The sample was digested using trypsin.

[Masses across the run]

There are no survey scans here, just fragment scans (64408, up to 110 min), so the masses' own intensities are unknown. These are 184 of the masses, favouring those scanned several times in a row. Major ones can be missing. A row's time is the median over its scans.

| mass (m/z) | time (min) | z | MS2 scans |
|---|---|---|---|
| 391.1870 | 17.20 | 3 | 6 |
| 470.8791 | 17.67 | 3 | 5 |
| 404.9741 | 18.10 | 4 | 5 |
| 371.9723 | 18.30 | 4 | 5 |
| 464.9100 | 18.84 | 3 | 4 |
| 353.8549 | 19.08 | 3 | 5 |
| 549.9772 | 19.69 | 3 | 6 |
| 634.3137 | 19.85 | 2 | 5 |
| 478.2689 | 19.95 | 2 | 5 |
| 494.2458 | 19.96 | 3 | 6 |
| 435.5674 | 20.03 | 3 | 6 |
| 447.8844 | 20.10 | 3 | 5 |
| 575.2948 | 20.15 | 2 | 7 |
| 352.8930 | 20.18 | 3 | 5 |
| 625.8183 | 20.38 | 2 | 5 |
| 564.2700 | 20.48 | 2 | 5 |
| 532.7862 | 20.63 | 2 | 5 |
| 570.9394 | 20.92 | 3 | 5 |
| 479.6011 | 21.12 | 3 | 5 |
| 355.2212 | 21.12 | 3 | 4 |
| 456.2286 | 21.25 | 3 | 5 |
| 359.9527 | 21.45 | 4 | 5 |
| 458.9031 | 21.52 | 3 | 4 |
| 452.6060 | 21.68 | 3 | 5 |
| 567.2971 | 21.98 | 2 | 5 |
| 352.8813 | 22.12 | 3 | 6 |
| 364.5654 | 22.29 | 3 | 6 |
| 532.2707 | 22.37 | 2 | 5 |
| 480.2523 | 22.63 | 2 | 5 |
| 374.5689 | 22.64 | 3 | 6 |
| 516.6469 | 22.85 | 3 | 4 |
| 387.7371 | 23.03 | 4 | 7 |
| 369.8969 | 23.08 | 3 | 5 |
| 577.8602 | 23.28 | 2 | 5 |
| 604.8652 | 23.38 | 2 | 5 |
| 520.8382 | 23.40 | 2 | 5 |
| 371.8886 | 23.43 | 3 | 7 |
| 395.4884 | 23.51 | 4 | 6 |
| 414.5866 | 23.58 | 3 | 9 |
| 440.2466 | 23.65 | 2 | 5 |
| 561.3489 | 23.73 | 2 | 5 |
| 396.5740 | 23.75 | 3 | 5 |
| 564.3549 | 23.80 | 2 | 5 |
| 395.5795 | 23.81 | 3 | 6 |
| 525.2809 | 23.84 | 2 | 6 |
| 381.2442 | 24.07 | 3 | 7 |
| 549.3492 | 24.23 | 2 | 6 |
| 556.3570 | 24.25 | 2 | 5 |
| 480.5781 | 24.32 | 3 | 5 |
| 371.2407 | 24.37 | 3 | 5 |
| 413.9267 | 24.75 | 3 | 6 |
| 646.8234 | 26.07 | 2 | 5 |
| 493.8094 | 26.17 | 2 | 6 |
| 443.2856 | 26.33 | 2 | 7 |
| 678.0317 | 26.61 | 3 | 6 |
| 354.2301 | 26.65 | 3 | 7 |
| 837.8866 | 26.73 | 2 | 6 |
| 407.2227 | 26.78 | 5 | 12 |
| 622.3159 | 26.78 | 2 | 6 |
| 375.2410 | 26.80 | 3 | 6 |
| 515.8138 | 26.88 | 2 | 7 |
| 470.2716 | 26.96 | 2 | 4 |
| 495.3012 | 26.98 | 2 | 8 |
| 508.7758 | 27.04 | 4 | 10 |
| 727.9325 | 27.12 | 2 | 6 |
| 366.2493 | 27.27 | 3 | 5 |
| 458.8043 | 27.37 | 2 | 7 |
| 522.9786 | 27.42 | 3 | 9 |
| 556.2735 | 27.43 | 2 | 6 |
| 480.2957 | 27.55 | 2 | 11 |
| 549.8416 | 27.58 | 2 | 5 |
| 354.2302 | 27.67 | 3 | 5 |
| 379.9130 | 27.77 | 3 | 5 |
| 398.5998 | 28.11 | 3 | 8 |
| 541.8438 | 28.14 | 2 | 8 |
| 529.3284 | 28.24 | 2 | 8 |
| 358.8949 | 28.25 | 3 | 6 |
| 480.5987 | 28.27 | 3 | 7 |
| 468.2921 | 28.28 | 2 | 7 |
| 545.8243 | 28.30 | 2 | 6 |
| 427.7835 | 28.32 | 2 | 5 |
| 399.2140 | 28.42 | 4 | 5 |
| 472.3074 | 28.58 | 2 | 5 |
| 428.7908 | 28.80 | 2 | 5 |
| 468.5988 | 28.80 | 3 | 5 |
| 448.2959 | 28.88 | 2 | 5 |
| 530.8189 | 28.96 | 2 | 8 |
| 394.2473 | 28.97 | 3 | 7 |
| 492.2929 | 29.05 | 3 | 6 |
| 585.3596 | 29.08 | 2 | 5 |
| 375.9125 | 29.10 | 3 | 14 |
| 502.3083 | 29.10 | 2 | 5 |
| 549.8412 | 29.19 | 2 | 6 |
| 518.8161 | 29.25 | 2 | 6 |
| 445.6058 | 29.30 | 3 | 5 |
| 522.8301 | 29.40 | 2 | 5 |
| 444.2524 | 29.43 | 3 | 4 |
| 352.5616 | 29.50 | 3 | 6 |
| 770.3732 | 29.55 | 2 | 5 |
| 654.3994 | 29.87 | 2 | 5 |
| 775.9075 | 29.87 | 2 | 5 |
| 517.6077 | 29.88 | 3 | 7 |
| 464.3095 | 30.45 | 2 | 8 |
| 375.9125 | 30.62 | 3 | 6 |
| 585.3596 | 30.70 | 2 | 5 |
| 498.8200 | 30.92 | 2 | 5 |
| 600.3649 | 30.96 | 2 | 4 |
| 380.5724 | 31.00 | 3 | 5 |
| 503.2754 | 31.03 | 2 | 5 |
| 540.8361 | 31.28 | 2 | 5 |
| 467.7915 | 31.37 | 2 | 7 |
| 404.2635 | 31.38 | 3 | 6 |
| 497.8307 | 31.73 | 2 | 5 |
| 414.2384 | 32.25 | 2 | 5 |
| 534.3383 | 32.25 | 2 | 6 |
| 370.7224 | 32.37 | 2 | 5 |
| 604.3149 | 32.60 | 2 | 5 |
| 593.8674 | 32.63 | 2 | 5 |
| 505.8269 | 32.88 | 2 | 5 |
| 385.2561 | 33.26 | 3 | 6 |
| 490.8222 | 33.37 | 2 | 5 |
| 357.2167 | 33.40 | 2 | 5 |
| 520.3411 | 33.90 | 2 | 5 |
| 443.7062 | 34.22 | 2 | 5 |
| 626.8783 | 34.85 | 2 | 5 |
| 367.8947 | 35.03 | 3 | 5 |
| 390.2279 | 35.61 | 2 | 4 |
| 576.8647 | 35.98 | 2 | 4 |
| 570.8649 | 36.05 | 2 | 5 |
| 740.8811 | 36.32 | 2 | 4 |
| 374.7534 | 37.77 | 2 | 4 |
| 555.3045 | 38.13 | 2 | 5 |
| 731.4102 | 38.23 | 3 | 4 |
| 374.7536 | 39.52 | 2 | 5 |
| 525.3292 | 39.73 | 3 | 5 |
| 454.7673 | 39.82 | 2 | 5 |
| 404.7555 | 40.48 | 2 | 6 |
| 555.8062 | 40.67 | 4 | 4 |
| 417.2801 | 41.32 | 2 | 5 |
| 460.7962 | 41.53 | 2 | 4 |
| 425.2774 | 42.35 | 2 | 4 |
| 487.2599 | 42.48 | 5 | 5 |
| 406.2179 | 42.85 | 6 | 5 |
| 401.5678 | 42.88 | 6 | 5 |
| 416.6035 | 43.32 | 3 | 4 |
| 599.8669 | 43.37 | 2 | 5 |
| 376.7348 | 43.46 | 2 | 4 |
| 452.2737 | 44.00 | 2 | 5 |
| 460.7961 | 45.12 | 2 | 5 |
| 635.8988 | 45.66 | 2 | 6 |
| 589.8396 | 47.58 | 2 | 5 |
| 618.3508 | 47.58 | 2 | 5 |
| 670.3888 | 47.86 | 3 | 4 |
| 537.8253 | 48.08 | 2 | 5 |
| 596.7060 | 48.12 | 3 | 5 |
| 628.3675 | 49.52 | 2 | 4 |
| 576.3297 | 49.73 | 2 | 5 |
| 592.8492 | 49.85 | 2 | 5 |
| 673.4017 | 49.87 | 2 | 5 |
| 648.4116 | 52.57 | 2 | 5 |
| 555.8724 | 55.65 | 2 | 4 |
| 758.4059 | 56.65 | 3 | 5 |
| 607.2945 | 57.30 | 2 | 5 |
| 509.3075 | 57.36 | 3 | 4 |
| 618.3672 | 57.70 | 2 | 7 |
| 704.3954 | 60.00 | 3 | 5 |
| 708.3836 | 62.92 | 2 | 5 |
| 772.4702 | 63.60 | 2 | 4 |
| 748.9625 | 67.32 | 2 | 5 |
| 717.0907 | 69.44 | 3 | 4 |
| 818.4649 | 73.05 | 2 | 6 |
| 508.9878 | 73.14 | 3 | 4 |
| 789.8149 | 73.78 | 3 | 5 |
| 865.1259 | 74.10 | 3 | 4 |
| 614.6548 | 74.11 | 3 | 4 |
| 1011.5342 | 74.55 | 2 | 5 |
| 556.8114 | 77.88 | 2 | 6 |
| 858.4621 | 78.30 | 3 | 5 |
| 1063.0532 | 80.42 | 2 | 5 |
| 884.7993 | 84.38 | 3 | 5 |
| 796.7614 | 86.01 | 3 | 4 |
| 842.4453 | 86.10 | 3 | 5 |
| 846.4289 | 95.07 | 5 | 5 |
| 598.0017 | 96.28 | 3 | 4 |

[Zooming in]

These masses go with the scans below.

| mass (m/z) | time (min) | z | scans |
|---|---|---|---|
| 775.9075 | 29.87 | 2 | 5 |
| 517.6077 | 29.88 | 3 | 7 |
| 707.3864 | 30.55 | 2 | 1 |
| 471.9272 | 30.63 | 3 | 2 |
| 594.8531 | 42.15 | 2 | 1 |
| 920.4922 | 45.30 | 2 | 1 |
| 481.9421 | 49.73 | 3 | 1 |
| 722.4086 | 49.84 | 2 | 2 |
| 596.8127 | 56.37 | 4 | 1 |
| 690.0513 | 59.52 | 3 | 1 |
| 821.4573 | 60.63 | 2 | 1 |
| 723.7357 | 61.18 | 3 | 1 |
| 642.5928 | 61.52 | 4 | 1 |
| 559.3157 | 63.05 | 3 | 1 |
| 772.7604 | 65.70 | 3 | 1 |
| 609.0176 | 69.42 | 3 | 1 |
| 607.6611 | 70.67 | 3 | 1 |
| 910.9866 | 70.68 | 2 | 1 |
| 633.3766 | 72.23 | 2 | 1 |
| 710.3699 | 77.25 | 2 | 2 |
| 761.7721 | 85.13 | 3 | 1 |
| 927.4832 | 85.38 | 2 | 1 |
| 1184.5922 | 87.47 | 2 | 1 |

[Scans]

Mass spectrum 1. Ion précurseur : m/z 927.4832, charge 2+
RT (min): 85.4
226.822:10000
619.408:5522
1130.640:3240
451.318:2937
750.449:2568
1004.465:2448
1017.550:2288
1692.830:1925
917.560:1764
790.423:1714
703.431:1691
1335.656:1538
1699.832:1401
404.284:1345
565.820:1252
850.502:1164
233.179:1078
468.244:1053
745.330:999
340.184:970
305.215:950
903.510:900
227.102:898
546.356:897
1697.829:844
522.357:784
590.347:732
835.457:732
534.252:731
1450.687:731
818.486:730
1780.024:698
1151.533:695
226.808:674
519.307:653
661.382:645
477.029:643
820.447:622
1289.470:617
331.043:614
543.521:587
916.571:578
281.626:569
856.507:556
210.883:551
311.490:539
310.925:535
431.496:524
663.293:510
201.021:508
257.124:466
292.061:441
Fragment annotation: y8 (1004.465), b4 (703.431), y11 (1335.656), b1 (404.284), b5 (850.502), intact tag (305.215), b3 (590.347), y4 (534.252), y12 (1450.687), y9 (1151.533), b2 (519.307), y5 (663.293)
Proposed peptide: [+304.2071]-VDALFPPFETEER, secure

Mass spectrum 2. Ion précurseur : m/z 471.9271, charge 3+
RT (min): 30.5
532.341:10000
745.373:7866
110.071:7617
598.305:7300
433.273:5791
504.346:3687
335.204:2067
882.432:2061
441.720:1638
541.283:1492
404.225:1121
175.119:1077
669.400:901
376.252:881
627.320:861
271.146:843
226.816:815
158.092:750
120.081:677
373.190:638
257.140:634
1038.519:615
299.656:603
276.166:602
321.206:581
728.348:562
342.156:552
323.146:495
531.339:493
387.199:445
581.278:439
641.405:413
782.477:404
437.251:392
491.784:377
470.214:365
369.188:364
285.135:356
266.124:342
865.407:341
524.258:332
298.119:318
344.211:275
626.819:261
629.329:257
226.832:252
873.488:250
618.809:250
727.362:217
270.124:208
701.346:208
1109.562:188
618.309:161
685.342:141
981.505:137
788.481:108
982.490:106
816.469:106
Fragment annotation: b3 (532.341), y6 (745.373), H immonium (110.071), y5 (598.305), b2 (433.273), a3 (504.346), b4++ (335.204), y7 (882.432), y7++ (441.720), y4 (541.283), y3 (404.225), y1 (175.119), b4 (669.400), b1 (376.252), y4++ (271.146), y1-NH3 (158.092), F immonium (120.081), y6++ (373.190), int HF-CO (257.140), y9 (1038.519), y5++ (299.656), y2 (276.166), y6-NH3 (728.348), int HFG (342.156), int GHQ (323.146), y3-NH3 (387.199), y5-NH3 (581.278), a4 (641.405), b6++ (437.251), int FGHQ (470.214), int HF (285.135), int HQ (266.124), y7-NH3 (865.407), y4-NH3 (524.258), b6 (873.488), y6-H2O (727.362), y8 (981.505), b5 (816.469)
Proposed peptide: [+304.2071]-AGVHFGHQTR, secure

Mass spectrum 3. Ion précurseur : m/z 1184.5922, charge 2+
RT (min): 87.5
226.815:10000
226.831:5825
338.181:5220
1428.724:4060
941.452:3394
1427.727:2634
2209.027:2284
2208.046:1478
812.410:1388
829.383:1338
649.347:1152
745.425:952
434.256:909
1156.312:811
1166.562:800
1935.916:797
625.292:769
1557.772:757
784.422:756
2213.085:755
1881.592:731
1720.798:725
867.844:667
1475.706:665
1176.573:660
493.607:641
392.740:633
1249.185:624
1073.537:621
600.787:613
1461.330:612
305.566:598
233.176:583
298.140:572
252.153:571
Fragment annotation: y2 (338.181), y12 isotope (1428.724), b5 (941.452), y12 (1427.727), b4 (812.410), y7 (829.383), b3 (649.347), b1 (434.256), b7 (1166.562), y5 (625.292)
Proposed peptide: [+304.2071]-ETNYEPQLFLGFATDYR, secure

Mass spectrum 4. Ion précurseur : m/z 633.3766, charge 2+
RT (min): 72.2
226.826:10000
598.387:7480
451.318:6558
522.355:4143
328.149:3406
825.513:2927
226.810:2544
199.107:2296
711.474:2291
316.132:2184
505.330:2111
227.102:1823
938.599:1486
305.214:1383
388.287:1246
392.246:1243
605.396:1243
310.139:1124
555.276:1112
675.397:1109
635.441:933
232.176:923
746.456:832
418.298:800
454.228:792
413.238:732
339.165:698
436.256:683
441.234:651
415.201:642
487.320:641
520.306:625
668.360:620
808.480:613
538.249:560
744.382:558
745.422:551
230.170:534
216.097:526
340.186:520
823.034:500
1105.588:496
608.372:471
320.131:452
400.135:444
Fragment annotation: y2 (598.387), y1 (451.318), b3 (328.149), y4 (825.513), b2 (199.107), y3 (711.474), int PE (227.102), y5 (938.599), intact tag (305.214), b3-H2O (310.139), b5 (555.276), int PELN (454.228), a4 (413.238), b4 (441.234), b6 (668.360), y4-NH3 (808.480), b5-NH3 (538.249), int PEL (340.186)
Proposed peptide: TPELNLFK[+304.2071], secure

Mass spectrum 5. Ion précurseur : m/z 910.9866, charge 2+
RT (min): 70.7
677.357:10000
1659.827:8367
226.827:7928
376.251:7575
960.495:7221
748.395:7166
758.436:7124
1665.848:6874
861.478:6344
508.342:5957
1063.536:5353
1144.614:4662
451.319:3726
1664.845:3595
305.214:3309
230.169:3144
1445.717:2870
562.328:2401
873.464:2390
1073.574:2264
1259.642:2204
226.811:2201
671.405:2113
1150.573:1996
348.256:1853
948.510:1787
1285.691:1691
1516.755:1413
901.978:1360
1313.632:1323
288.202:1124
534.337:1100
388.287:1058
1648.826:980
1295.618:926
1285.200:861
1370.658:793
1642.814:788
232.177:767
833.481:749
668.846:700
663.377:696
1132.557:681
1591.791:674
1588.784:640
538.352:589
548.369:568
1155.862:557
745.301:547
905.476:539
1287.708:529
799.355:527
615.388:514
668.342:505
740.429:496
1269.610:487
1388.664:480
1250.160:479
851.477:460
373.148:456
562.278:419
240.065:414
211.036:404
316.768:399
Fragment annotation: b3 (677.357), b1 (376.251), y6 (960.495), b4 (748.395), y4 (758.436), b5 (861.478), y2 (508.342), b7 (1063.536), y8 (1144.614), y1 (451.319), intact tag (305.214), y10 (1445.717), b2 (562.328), y5 (873.464), y7 (1073.574), y9 (1259.642), y3 (671.405), b8 (1150.573), a1 (348.256), b6 (948.510), p-H2O++ (901.978), b9 (1313.632), a2 (534.337), b9-H2O (1295.618), b10 (1370.658), a5 (833.481), b8-H2O (1132.557), y4-H2O (740.429), int WDA (373.148)
Proposed peptide: [+304.2071]-AWDAISDSYGK[+304.2071], secure

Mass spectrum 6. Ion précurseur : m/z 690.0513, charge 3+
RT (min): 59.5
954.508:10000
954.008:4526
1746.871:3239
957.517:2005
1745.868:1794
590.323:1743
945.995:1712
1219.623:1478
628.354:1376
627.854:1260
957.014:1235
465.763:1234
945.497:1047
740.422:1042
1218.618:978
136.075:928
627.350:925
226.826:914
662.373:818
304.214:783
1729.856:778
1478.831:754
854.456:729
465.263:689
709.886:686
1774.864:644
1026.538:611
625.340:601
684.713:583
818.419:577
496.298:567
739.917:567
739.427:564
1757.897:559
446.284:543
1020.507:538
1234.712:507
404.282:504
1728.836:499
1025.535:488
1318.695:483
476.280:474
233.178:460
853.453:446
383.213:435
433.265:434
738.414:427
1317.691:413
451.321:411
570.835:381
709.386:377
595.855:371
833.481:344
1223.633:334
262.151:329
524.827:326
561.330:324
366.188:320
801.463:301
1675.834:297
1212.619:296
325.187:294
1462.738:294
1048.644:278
Fragment annotation: b3 (590.323), y2++ (304.214), y10 (1478.831), y10++ (739.917), b7 (1020.507), y8 (1234.712), b2 (476.280), y1 (451.321), y4-NH3 (833.481), y6++ (524.827), y6 (1048.644)
Proposed peptide: [+304.2071]-GNNPFGEVVQDRK[+304.2071], probable
Likely interfering peptide: [+304.2071]-VM[+15.9949]IHQPLGGYQGQATDIEIHAR/4 at m/z 689.36, with y3 (383.213), y4 (496.298), y5 (625.340), b4 (801.463), y7 (853.453), y8 (954.508), y9 (1025.535)

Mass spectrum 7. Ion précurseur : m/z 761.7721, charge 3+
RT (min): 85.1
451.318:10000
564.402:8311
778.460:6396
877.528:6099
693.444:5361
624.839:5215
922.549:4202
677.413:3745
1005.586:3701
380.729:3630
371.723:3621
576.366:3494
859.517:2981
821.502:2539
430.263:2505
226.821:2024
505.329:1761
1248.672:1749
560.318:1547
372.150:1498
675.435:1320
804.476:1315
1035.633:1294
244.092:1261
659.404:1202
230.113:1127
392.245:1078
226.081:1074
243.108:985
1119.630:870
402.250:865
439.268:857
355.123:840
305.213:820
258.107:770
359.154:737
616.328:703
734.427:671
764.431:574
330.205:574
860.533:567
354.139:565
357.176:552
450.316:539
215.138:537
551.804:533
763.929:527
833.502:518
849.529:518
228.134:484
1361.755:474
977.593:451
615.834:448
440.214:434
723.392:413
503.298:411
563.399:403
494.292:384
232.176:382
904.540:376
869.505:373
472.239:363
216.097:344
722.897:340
Fragment annotation: y1 (451.318), y2 (564.402), b5 (778.460), b6 (877.528), y3 (693.444), y5 (922.549), b4 (677.413), b7 (1005.586), b3 (576.366), b6-H2O (859.517), y4 (821.502), b2 (505.329), b9 (1248.672), int QNE (372.150), y3-H2O (675.435), y4-NH3 (804.476), y6 (1035.633), int NE (244.092), b4-H2O (659.404), int TQ (230.113), b1 (392.245), int NE-H2O (226.081), int QN (243.108), b8 (1119.630), y4-H2O++ (402.250), intact tag (305.213), int QE (258.107), int TQE (359.154), int QNE-H2O (354.139), int NEL (357.176), int LT (215.138), a6 (849.529), int VQ (228.134), b10 (1361.755), a7 (977.593), y5-H2O (904.540), int ELTQ (472.239), int NE-CO (216.097)
Proposed peptide: [+304.2071]-SLATTVQNELTQELK[+304.2071], secure

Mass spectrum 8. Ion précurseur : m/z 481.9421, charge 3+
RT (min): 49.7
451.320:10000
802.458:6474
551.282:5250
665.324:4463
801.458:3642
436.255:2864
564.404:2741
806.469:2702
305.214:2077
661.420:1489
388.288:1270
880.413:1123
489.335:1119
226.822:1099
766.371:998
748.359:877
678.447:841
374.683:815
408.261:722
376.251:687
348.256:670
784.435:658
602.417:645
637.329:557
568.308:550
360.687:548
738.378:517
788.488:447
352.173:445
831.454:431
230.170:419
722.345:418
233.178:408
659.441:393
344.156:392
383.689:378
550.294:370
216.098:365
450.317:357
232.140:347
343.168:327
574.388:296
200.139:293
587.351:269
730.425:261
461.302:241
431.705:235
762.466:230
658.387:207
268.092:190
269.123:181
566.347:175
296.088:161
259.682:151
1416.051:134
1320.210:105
Fragment annotation: y1 (451.320), b2 (551.282), b3 (665.324), b1 (436.255), y2 (564.404), intact tag (305.214), y3-NH3 (661.420), b5 (880.413), b4 (766.371), b4-H2O (748.359), y3 (678.447), a1 (408.261), a3 (637.329), a4 (738.378), int NT (216.098), y4-NH3 (762.466)
Proposed peptide: [+304.2071]-MDNTNLK[+304.2071], secure

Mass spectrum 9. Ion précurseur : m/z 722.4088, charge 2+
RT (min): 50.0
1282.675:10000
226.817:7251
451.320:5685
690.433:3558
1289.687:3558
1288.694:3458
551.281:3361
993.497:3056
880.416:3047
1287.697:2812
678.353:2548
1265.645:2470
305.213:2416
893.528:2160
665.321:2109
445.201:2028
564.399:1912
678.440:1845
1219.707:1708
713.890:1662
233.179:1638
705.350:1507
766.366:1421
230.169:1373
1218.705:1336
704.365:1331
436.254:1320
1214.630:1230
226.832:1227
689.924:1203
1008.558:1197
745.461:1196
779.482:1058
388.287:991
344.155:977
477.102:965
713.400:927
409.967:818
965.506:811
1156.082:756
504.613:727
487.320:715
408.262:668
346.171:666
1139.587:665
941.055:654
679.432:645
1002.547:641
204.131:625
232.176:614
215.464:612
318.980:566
Same neutral mass as scan 8, in a different charge state and at about the same time. The peaks in common include scan 8's b1, b2, b3, b4, b5, y1, y2 and y3.
Fragment annotation: y1 (451.320), b2 (551.281), b6 (993.497), b5 (880.416), intact tag (305.213), y5 (893.528), b3 (665.321), y2 (564.399), y3 (678.440), p-NH3++ (713.890), b4 (766.366), b1 (436.254), y6 (1008.558), y4 (779.482), p-H2O++ (713.400), a1 (408.262)
Proposed peptide: [+304.2071]-MDNTNLK[+304.2071], secure

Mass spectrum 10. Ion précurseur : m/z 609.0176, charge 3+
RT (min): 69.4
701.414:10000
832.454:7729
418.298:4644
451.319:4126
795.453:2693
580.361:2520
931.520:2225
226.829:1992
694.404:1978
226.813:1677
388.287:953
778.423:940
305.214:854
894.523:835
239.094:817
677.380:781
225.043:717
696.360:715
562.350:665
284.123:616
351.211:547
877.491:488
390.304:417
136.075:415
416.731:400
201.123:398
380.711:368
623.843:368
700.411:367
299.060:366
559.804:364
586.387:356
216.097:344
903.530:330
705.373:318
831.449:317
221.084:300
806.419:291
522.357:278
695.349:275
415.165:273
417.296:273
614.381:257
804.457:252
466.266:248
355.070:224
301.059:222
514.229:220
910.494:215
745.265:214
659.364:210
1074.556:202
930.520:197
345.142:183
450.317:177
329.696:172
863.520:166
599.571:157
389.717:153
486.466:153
Fragment annotation: b4 (701.414), b5 (832.454), b1 (418.298), y1 (451.319), y4 (795.453), y2 (580.361), b6 (931.520), y3 (694.404), y4-NH3 (778.423), intact tag (305.214), y5 (894.523), y3-NH3 (677.380), y2-H2O (562.350), int PAD (284.123), y5-NH3 (877.491), a1 (390.304), int VT (201.123), b3 (586.387), int TN (216.097), a6 (903.530), int PADM (415.165), a5 (804.457), int PADMV (514.229), int TNE (345.142), y4-NH3++ (389.717)
Proposed peptide: [+304.2071]-LPADMVVTNEK[+304.2071], secure

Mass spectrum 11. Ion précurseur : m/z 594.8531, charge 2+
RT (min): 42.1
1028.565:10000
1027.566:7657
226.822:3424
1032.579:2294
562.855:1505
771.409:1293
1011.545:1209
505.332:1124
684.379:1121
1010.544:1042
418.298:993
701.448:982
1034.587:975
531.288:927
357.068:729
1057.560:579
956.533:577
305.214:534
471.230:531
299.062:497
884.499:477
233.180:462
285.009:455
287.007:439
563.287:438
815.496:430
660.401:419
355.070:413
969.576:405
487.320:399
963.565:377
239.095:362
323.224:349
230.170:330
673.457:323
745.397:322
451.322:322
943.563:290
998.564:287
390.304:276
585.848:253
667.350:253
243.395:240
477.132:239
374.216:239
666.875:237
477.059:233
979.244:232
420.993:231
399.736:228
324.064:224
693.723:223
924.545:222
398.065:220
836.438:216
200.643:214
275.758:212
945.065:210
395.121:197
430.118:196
Fragment annotation: y7 (771.409), b2 (505.332), y6 (684.379), b1 (418.298), b4 (701.448), intact tag (305.214), y4-NH3 (471.230), b5 (815.496), b2-H2O (487.320), a4 (673.457), b6 (943.563), a1 (390.304), p-H2O++ (585.848), y6-NH3 (667.350), y3 (374.216)
Proposed peptide: [+304.2071]-LSPVNQAR, secure

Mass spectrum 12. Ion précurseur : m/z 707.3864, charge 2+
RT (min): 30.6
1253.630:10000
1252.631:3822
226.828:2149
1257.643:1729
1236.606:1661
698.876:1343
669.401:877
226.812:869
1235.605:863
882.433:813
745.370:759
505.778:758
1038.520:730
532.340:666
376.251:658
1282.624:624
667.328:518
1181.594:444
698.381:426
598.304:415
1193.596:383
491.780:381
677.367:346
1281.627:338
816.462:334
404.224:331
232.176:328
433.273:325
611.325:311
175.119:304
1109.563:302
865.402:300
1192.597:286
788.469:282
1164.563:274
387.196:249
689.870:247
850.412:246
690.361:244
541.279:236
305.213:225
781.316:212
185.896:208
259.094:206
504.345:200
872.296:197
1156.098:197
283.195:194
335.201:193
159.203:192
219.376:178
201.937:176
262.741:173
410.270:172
Same neutral mass as scan 2, at another charge and at about the same time. Shared peaks include scan 2's b5, y1, y3, y4, y5, y6, y7 and y9.
Fragment annotation: p-NH3++ (698.876), b4 (669.401), y7 (882.433), y6 (745.370), b7++ (505.778), y9 (1038.520), b3 (532.340), b1 (376.251), p-H2O++ (698.381), y5 (598.304), b5 (816.462), y3 (404.224), b2 (433.273), b9-H2O++ (611.325), y1 (175.119), y7-NH3 (865.402), a5 (788.469), y3-NH3 (387.196), y4 (541.279), intact tag (305.213), a3 (504.345)
Proposed peptide: [+304.2071]-AGVHFGHQTR, secure

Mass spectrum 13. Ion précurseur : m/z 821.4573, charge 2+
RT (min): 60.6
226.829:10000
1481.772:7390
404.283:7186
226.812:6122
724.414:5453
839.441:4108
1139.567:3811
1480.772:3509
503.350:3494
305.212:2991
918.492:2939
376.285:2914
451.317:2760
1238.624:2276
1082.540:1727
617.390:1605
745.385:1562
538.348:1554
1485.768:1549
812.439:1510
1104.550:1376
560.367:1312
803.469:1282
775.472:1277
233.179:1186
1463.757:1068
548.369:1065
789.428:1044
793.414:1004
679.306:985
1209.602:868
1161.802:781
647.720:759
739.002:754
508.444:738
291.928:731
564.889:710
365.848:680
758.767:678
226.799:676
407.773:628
Fragment annotation: b1 (404.283), y4 (724.414), y5 (839.441), y8 (1139.567), b2 (503.350), intact tag (305.212), b6 (918.492), a1 (376.285), y1 (451.317), y9 (1238.624), y7 (1082.540), b4 (617.390), y2 (538.348), p-H2O++ (812.439), b8 (1104.550), b3 (560.367), b5 (803.469), a5 (775.472)
Proposed peptide: [+304.2071]-VVGGWN[+0.9840]GESK[+304.2071], secure

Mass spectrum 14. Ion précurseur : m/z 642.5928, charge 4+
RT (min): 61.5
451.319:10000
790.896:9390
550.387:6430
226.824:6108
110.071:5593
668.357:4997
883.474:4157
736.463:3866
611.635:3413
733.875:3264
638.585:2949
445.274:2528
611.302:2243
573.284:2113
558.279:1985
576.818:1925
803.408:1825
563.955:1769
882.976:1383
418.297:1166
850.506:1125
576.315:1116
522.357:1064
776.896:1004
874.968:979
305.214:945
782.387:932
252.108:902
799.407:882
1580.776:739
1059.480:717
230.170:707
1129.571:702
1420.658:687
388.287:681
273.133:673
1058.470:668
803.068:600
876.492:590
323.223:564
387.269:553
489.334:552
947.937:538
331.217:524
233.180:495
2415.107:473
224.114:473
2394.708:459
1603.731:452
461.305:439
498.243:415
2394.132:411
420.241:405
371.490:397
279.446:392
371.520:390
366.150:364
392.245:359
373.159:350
Fragment annotation: y1 (451.319), b11++ (790.896), y2 (550.387), H immonium (110.071), b9++ (668.357), y3 (736.463), b13+++ isotope (611.635), b10++ (733.875), b5++ (445.274), b13+++ (611.302), b12+++ (573.284), b1 (418.297), y4 (850.506), intact tag (305.214), b11-NH3++ (782.387), int NH (252.108), b11 (1580.776), b3++ (331.217), int NH-CO (224.114), int NHN (366.150)
Proposed peptide: [+304.2071]-ISRLDSETEMNHNWVK[+304.2071], secure

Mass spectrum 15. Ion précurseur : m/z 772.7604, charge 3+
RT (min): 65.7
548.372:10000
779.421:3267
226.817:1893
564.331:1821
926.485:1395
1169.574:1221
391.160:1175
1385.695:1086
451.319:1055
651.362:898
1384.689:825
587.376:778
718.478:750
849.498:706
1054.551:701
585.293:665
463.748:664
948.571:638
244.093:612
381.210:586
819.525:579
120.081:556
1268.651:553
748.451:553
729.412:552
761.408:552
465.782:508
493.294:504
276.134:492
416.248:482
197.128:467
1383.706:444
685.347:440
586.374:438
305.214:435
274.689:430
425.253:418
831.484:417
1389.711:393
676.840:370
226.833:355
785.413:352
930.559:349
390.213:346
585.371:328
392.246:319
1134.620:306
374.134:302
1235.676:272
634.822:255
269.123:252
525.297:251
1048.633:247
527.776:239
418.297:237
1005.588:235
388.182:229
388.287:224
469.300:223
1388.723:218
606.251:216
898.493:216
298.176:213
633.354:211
Fragment annotation: y2 (548.372), b5 (779.421), b3 (564.331), b6 (926.485), b8 (1169.574), int FQD (391.160), y1 (451.319), b4 (651.362), y4 (718.478), b7 (1054.551), int QD (244.093), y5 (819.525), F immonium (120.081), b9 (1268.651), b5-H2O (761.408), y7-NH3++ (465.782), b2 (493.294), int QF (276.134), intact tag (305.214), y2++ (274.689), y7-NH3 (930.559), b1 (392.246), y8 (1048.633), int TASQ (388.182), a6 (898.493), b4-H2O (633.354)
Proposed peptide: [+304.2071]-STASQFQDVTGATGIPK[+304.2071], secure

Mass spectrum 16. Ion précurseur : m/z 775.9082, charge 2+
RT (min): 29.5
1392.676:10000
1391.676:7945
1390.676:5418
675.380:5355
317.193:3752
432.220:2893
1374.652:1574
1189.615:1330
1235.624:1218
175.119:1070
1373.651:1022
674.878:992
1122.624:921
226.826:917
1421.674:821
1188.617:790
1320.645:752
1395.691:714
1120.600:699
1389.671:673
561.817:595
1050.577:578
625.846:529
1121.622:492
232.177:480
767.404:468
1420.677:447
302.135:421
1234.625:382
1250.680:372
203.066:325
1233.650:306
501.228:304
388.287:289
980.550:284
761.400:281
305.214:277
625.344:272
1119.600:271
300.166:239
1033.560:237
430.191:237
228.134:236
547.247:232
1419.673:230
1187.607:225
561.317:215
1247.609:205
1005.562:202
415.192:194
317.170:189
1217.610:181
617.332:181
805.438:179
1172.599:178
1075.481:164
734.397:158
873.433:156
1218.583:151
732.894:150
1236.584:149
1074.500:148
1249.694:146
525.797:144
Fragment annotation: y3 (317.193), y4 (432.220), y1 (175.119), y10++ (674.878), y7 (1050.577), y8 (1121.622), b3 (302.135), b9 (1234.625), b2 (203.066), b5 (501.228), intact tag (305.214), y9++ (625.344), b8 (1119.600), y3-NH3 (300.166), y7-NH3 (1033.560), b4 (430.191), y5 (547.247), y8++ (561.317), y4-NH3 (415.192), int AK[+304.2071]DD (734.397), y7++ (525.797)
Proposed peptide: SDVQAAK[+304.2071]DDAAR, secure

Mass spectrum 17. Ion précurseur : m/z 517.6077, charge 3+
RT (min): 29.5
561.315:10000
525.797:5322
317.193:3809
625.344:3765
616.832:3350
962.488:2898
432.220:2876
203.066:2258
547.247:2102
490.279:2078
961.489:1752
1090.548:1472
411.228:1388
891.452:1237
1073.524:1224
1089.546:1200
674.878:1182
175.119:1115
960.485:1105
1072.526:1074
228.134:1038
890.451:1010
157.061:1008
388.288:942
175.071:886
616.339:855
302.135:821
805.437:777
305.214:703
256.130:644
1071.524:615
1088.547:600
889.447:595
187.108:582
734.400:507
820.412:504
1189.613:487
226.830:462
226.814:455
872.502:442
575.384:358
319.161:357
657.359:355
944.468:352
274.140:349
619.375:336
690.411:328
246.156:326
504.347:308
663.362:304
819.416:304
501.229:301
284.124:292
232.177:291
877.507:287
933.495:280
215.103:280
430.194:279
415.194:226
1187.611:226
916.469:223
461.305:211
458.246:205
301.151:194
Same neutral mass as scan 16, at another charge and at about the same time. Recurring here: scan 16's y1, y3, y4, y5, y7++, y8++, y9++ and y10++.
Fragment annotation: y8++ (561.315), y7++ (525.797), y3 (317.193), y9++ (625.344), y9-NH3++ (616.832), y4 (432.220), b2 (203.066), y5 (547.247), y6++ (490.279), y10++ (674.878), y1 (175.119), int VQ (228.134), a2 (175.071), y9-H2O++ (616.339), b3 (302.135), intact tag (305.214), int DV-CO (187.108), int AK[+304.2071]DD (734.400), int AAK[+304.2071] (575.384), a3 (274.140), int AK[+304.2071]D (619.375), int AAK[+304.2071]D (690.411), y2 (246.156), int AK[+304.2071] (504.347), int K[+304.2071]DD (663.362), b5 (501.229), b3-H2O (284.124), int DV (215.103), b4 (430.194), y4-NH3 (415.194)
Proposed peptide: SDVQAAK[+304.2071]DDAAR, secure

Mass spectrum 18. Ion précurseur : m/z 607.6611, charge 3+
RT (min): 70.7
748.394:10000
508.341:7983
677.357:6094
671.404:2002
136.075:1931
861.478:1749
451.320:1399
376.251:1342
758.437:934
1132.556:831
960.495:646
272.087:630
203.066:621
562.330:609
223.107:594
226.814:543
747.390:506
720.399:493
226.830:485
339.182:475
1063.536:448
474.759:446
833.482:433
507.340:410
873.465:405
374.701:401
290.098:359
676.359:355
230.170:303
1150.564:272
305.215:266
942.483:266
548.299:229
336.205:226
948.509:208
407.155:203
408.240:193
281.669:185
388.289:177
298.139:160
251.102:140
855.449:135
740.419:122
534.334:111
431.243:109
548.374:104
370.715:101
The same neutral mass as scan 5, at another charge and at about the same time. Recurring here: that scan's b7, b8, y1, y2, y3, y4, y5 and y6.
Fragment annotation: b4 (748.394), y2 (508.341), b3 (677.357), y3 (671.404), Y immonium (136.075), b5 (861.478), y1 (451.320), b1 (376.251), y4 (758.437), b8-H2O (1132.556), y6 (960.495), int SDS-H2O (272.087), int SD (203.066), b2 (562.330), int SY-CO (223.107), a4 (720.399), b7 (1063.536), a5 (833.482), y5 (873.465), int SDS (290.098), b8 (1150.564), intact tag (305.215), y6-H2O (942.483), y3++ (336.205), b6 (948.509), int SY (251.102), y5-H2O (855.449), y4-H2O (740.419), a2 (534.334), y4-H2O++ (370.715)
Proposed peptide: [+304.2071]-AWDAISDSYGK[+304.2071], secure

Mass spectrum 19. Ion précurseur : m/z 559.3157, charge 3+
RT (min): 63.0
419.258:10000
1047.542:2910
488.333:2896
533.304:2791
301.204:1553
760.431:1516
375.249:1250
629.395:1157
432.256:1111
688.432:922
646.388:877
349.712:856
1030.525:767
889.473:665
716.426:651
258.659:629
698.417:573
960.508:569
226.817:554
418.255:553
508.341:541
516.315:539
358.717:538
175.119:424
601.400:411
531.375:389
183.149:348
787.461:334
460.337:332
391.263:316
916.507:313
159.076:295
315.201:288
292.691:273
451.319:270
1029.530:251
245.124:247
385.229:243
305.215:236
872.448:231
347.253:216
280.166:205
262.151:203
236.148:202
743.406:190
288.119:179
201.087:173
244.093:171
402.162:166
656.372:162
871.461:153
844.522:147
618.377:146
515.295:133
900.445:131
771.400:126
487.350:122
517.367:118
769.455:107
Fragment annotation: b1 (419.258), y10 (1047.542), y5 (533.304), y7 (760.431), b3 (629.395), y4 (432.256), a4 (688.432), y6 (646.388), y8 (889.473), b4 (716.426), b4-H2O (698.417), y9 (960.508), b2 (516.315), y1 (175.119), a3 (601.400), b5 (787.461), a1 (391.263), b6 (916.507), int SA (159.076), y10-H2O (1029.530), y2-NH3 (245.124), intact tag (305.215), y8-NH3 (872.448), y2 (262.151), y7-NH3 (743.406), int SAE (288.119), int AE (201.087), int EN (244.093), int SAEN (402.162), y8-H2O (871.461), y5-H2O (515.295), b5-H2O (769.455)
Proposed peptide: [+304.2071]-NPISAENITGLSR, secure

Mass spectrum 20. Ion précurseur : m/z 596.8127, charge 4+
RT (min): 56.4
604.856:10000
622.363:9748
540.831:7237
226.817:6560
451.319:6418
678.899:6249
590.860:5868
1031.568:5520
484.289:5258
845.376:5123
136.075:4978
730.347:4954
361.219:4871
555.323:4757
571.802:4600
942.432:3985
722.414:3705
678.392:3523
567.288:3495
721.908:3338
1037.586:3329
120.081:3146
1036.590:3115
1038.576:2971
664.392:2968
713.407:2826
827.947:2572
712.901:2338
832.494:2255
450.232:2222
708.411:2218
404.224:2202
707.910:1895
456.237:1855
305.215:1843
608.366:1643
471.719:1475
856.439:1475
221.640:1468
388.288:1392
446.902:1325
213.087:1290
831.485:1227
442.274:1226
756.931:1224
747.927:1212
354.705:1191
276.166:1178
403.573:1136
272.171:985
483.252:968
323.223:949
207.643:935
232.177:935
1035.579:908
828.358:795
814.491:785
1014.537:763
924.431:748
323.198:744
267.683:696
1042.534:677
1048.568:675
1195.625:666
Fragment annotation: b8++ (604.856), y6 (845.376), Y immonium (136.075), y5 (730.347), b7++ (555.323), y7 (942.432), b10++ isotope (722.414), b9++ (678.392), y4 (567.288), b10++ (721.908), F immonium (120.081), b10-H2O++ isotope (713.407), b12++ (827.947), b10-H2O++ (712.901), y3 (404.224), intact tag (305.215), y7++ (471.719), b1++ (221.640), b1 (442.274), y2 (276.166), b8+++ (403.573), y6-NH3 (828.358)
Proposed peptide: [+304.2071]-HEATRPLVFSPN[+0.9840]YYQTR, secure

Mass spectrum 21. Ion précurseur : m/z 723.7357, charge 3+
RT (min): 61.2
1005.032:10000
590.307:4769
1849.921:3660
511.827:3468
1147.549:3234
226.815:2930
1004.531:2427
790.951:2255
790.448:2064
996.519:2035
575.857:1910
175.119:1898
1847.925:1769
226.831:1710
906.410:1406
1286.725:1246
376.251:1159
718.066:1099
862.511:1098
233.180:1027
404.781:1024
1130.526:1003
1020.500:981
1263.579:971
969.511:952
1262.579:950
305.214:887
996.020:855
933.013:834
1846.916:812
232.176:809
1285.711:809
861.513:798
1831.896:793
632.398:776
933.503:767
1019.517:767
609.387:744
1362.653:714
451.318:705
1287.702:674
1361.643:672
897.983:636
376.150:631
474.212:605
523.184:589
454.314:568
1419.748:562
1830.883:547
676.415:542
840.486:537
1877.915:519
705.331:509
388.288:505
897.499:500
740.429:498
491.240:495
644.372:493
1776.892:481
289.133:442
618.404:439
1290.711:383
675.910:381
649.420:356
Fragment annotation: y5 (590.307), b4++ (511.827), y10 (1147.549), b9++ isotope (790.951), b9++ (790.448), b5++ (575.857), y1 (175.119), y8 (906.410), b1 (376.251), p-NH3+++ (718.066), b2++ (404.781), y10-NH3 (1130.526), y11 isotope (1263.579), y11 (1262.579), intact tag (305.214), b6++ (632.398), y12 isotope (1362.653), y12 (1361.643), y4-NH3 (474.212), b3++ (454.314), b7++ isotope (676.415), y6 (705.331), y4 (491.240), y2-NH3 (289.133), b7++ (675.910)
Proposed peptide: [+304.2071]-AK[+304.2071]VDQLSNDVNAMR, secure

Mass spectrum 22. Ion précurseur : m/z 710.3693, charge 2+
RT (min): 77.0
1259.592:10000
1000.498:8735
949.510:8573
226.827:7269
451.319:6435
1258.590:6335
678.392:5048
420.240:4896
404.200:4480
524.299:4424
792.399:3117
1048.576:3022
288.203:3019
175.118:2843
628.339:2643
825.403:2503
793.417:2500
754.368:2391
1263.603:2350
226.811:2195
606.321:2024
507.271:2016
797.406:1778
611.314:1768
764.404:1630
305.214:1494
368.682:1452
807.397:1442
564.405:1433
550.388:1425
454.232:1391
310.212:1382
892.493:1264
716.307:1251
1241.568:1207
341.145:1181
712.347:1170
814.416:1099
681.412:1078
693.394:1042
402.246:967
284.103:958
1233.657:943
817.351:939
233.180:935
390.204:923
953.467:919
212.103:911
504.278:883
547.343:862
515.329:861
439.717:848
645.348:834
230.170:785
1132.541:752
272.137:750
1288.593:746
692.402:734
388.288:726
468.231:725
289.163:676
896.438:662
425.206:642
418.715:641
Fragment annotation: y7 (1000.498), b1 (420.240), b3 (792.399), y2 (288.203), y1 (175.118), y5 (628.339), b2 (606.321), y5-NH3 (611.314), a3 (764.404), intact tag (305.214), int PNQ[+0.9840]L (454.232), int PNQ[+0.9840] (341.145), y6 (814.416), b6 (1132.541)
Proposed peptide: [+304.2071]-DWWPNQ[+0.9840]LR, probable or [+304.2071]-DWWPN[+0.9840]QLR, outside chance

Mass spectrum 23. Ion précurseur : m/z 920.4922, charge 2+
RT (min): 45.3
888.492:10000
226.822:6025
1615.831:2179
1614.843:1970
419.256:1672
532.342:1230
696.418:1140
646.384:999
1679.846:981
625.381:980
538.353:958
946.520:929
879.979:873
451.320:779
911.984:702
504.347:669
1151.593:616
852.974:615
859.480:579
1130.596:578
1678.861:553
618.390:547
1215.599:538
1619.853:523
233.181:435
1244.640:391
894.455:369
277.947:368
Fragment annotation: p-CH4SO++ (888.492), b1 (419.256), b2 (532.342), y4 (696.418), b3 (646.384), y3 (625.381), y2 (538.353), y6 (946.520), y1 (451.320), p-NH3++ (911.984), a2 (504.347), b8-CH4SO (1151.593), y5 (859.480), y8-CH4SO (1130.596), a3 (618.390), b8 (1215.599), y9-CH4SO (1244.640), b5 (894.455)
Proposed peptide: [+304.2071]-NINM[+15.9949]TSYASSK[+304.2071], secure

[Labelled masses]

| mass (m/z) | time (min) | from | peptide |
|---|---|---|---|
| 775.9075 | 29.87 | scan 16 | SDVQAAK[+304.2071]DDAAR |
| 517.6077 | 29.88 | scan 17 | SDVQAAK[+304.2071]DDAAR |
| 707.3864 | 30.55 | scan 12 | [+304.2071]-AGVHFGHQTR |
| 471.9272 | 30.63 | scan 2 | [+304.2071]-AGVHFGHQTR |
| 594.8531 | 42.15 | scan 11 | [+304.2071]-LSPVNQAR |
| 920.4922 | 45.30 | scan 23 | [+304.2071]-NINM[+15.9949]TSYASSK[+304.2071] |
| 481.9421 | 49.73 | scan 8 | [+304.2071]-MDNTNLK[+304.2071] |
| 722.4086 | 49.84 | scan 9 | [+304.2071]-MDNTNLK[+304.2071] |
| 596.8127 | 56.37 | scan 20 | [+304.2071]-HEATRPLVFSPN[+0.9840]YYQTR |
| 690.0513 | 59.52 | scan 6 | [+304.2071]-GNNPFGEVVQDRK[+304.2071] |
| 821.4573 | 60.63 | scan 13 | [+304.2071]-VVGGWN[+0.9840]GESK[+304.2071] |
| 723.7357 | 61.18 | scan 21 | [+304.2071]-AK[+304.2071]VDQLSNDVNAMR |
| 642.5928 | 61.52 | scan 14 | [+304.2071]-ISRLDSETEMNHNWVK[+304.2071] |
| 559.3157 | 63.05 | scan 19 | [+304.2071]-NPISAENITGLSR |
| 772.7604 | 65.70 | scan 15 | [+304.2071]-STASQFQDVTGATGIPK[+304.2071] |
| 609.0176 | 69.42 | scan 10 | [+304.2071]-LPADMVVTNEK[+304.2071] |
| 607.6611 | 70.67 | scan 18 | [+304.2071]-AWDAISDSYGK[+304.2071] |
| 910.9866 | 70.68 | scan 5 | [+304.2071]-AWDAISDSYGK[+304.2071] |
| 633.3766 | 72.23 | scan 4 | TPELNLFK[+304.2071] |
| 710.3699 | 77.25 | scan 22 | [+304.2071]-DWWPNQ[+0.9840]LR (site uncertain) |
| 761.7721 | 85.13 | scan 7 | [+304.2071]-SLATTVQNELTQELK[+304.2071] |
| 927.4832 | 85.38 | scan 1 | [+304.2071]-VDALFPPFETEER |
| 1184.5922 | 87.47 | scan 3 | [+304.2071]-ETNYEPQLFLGFATDYR |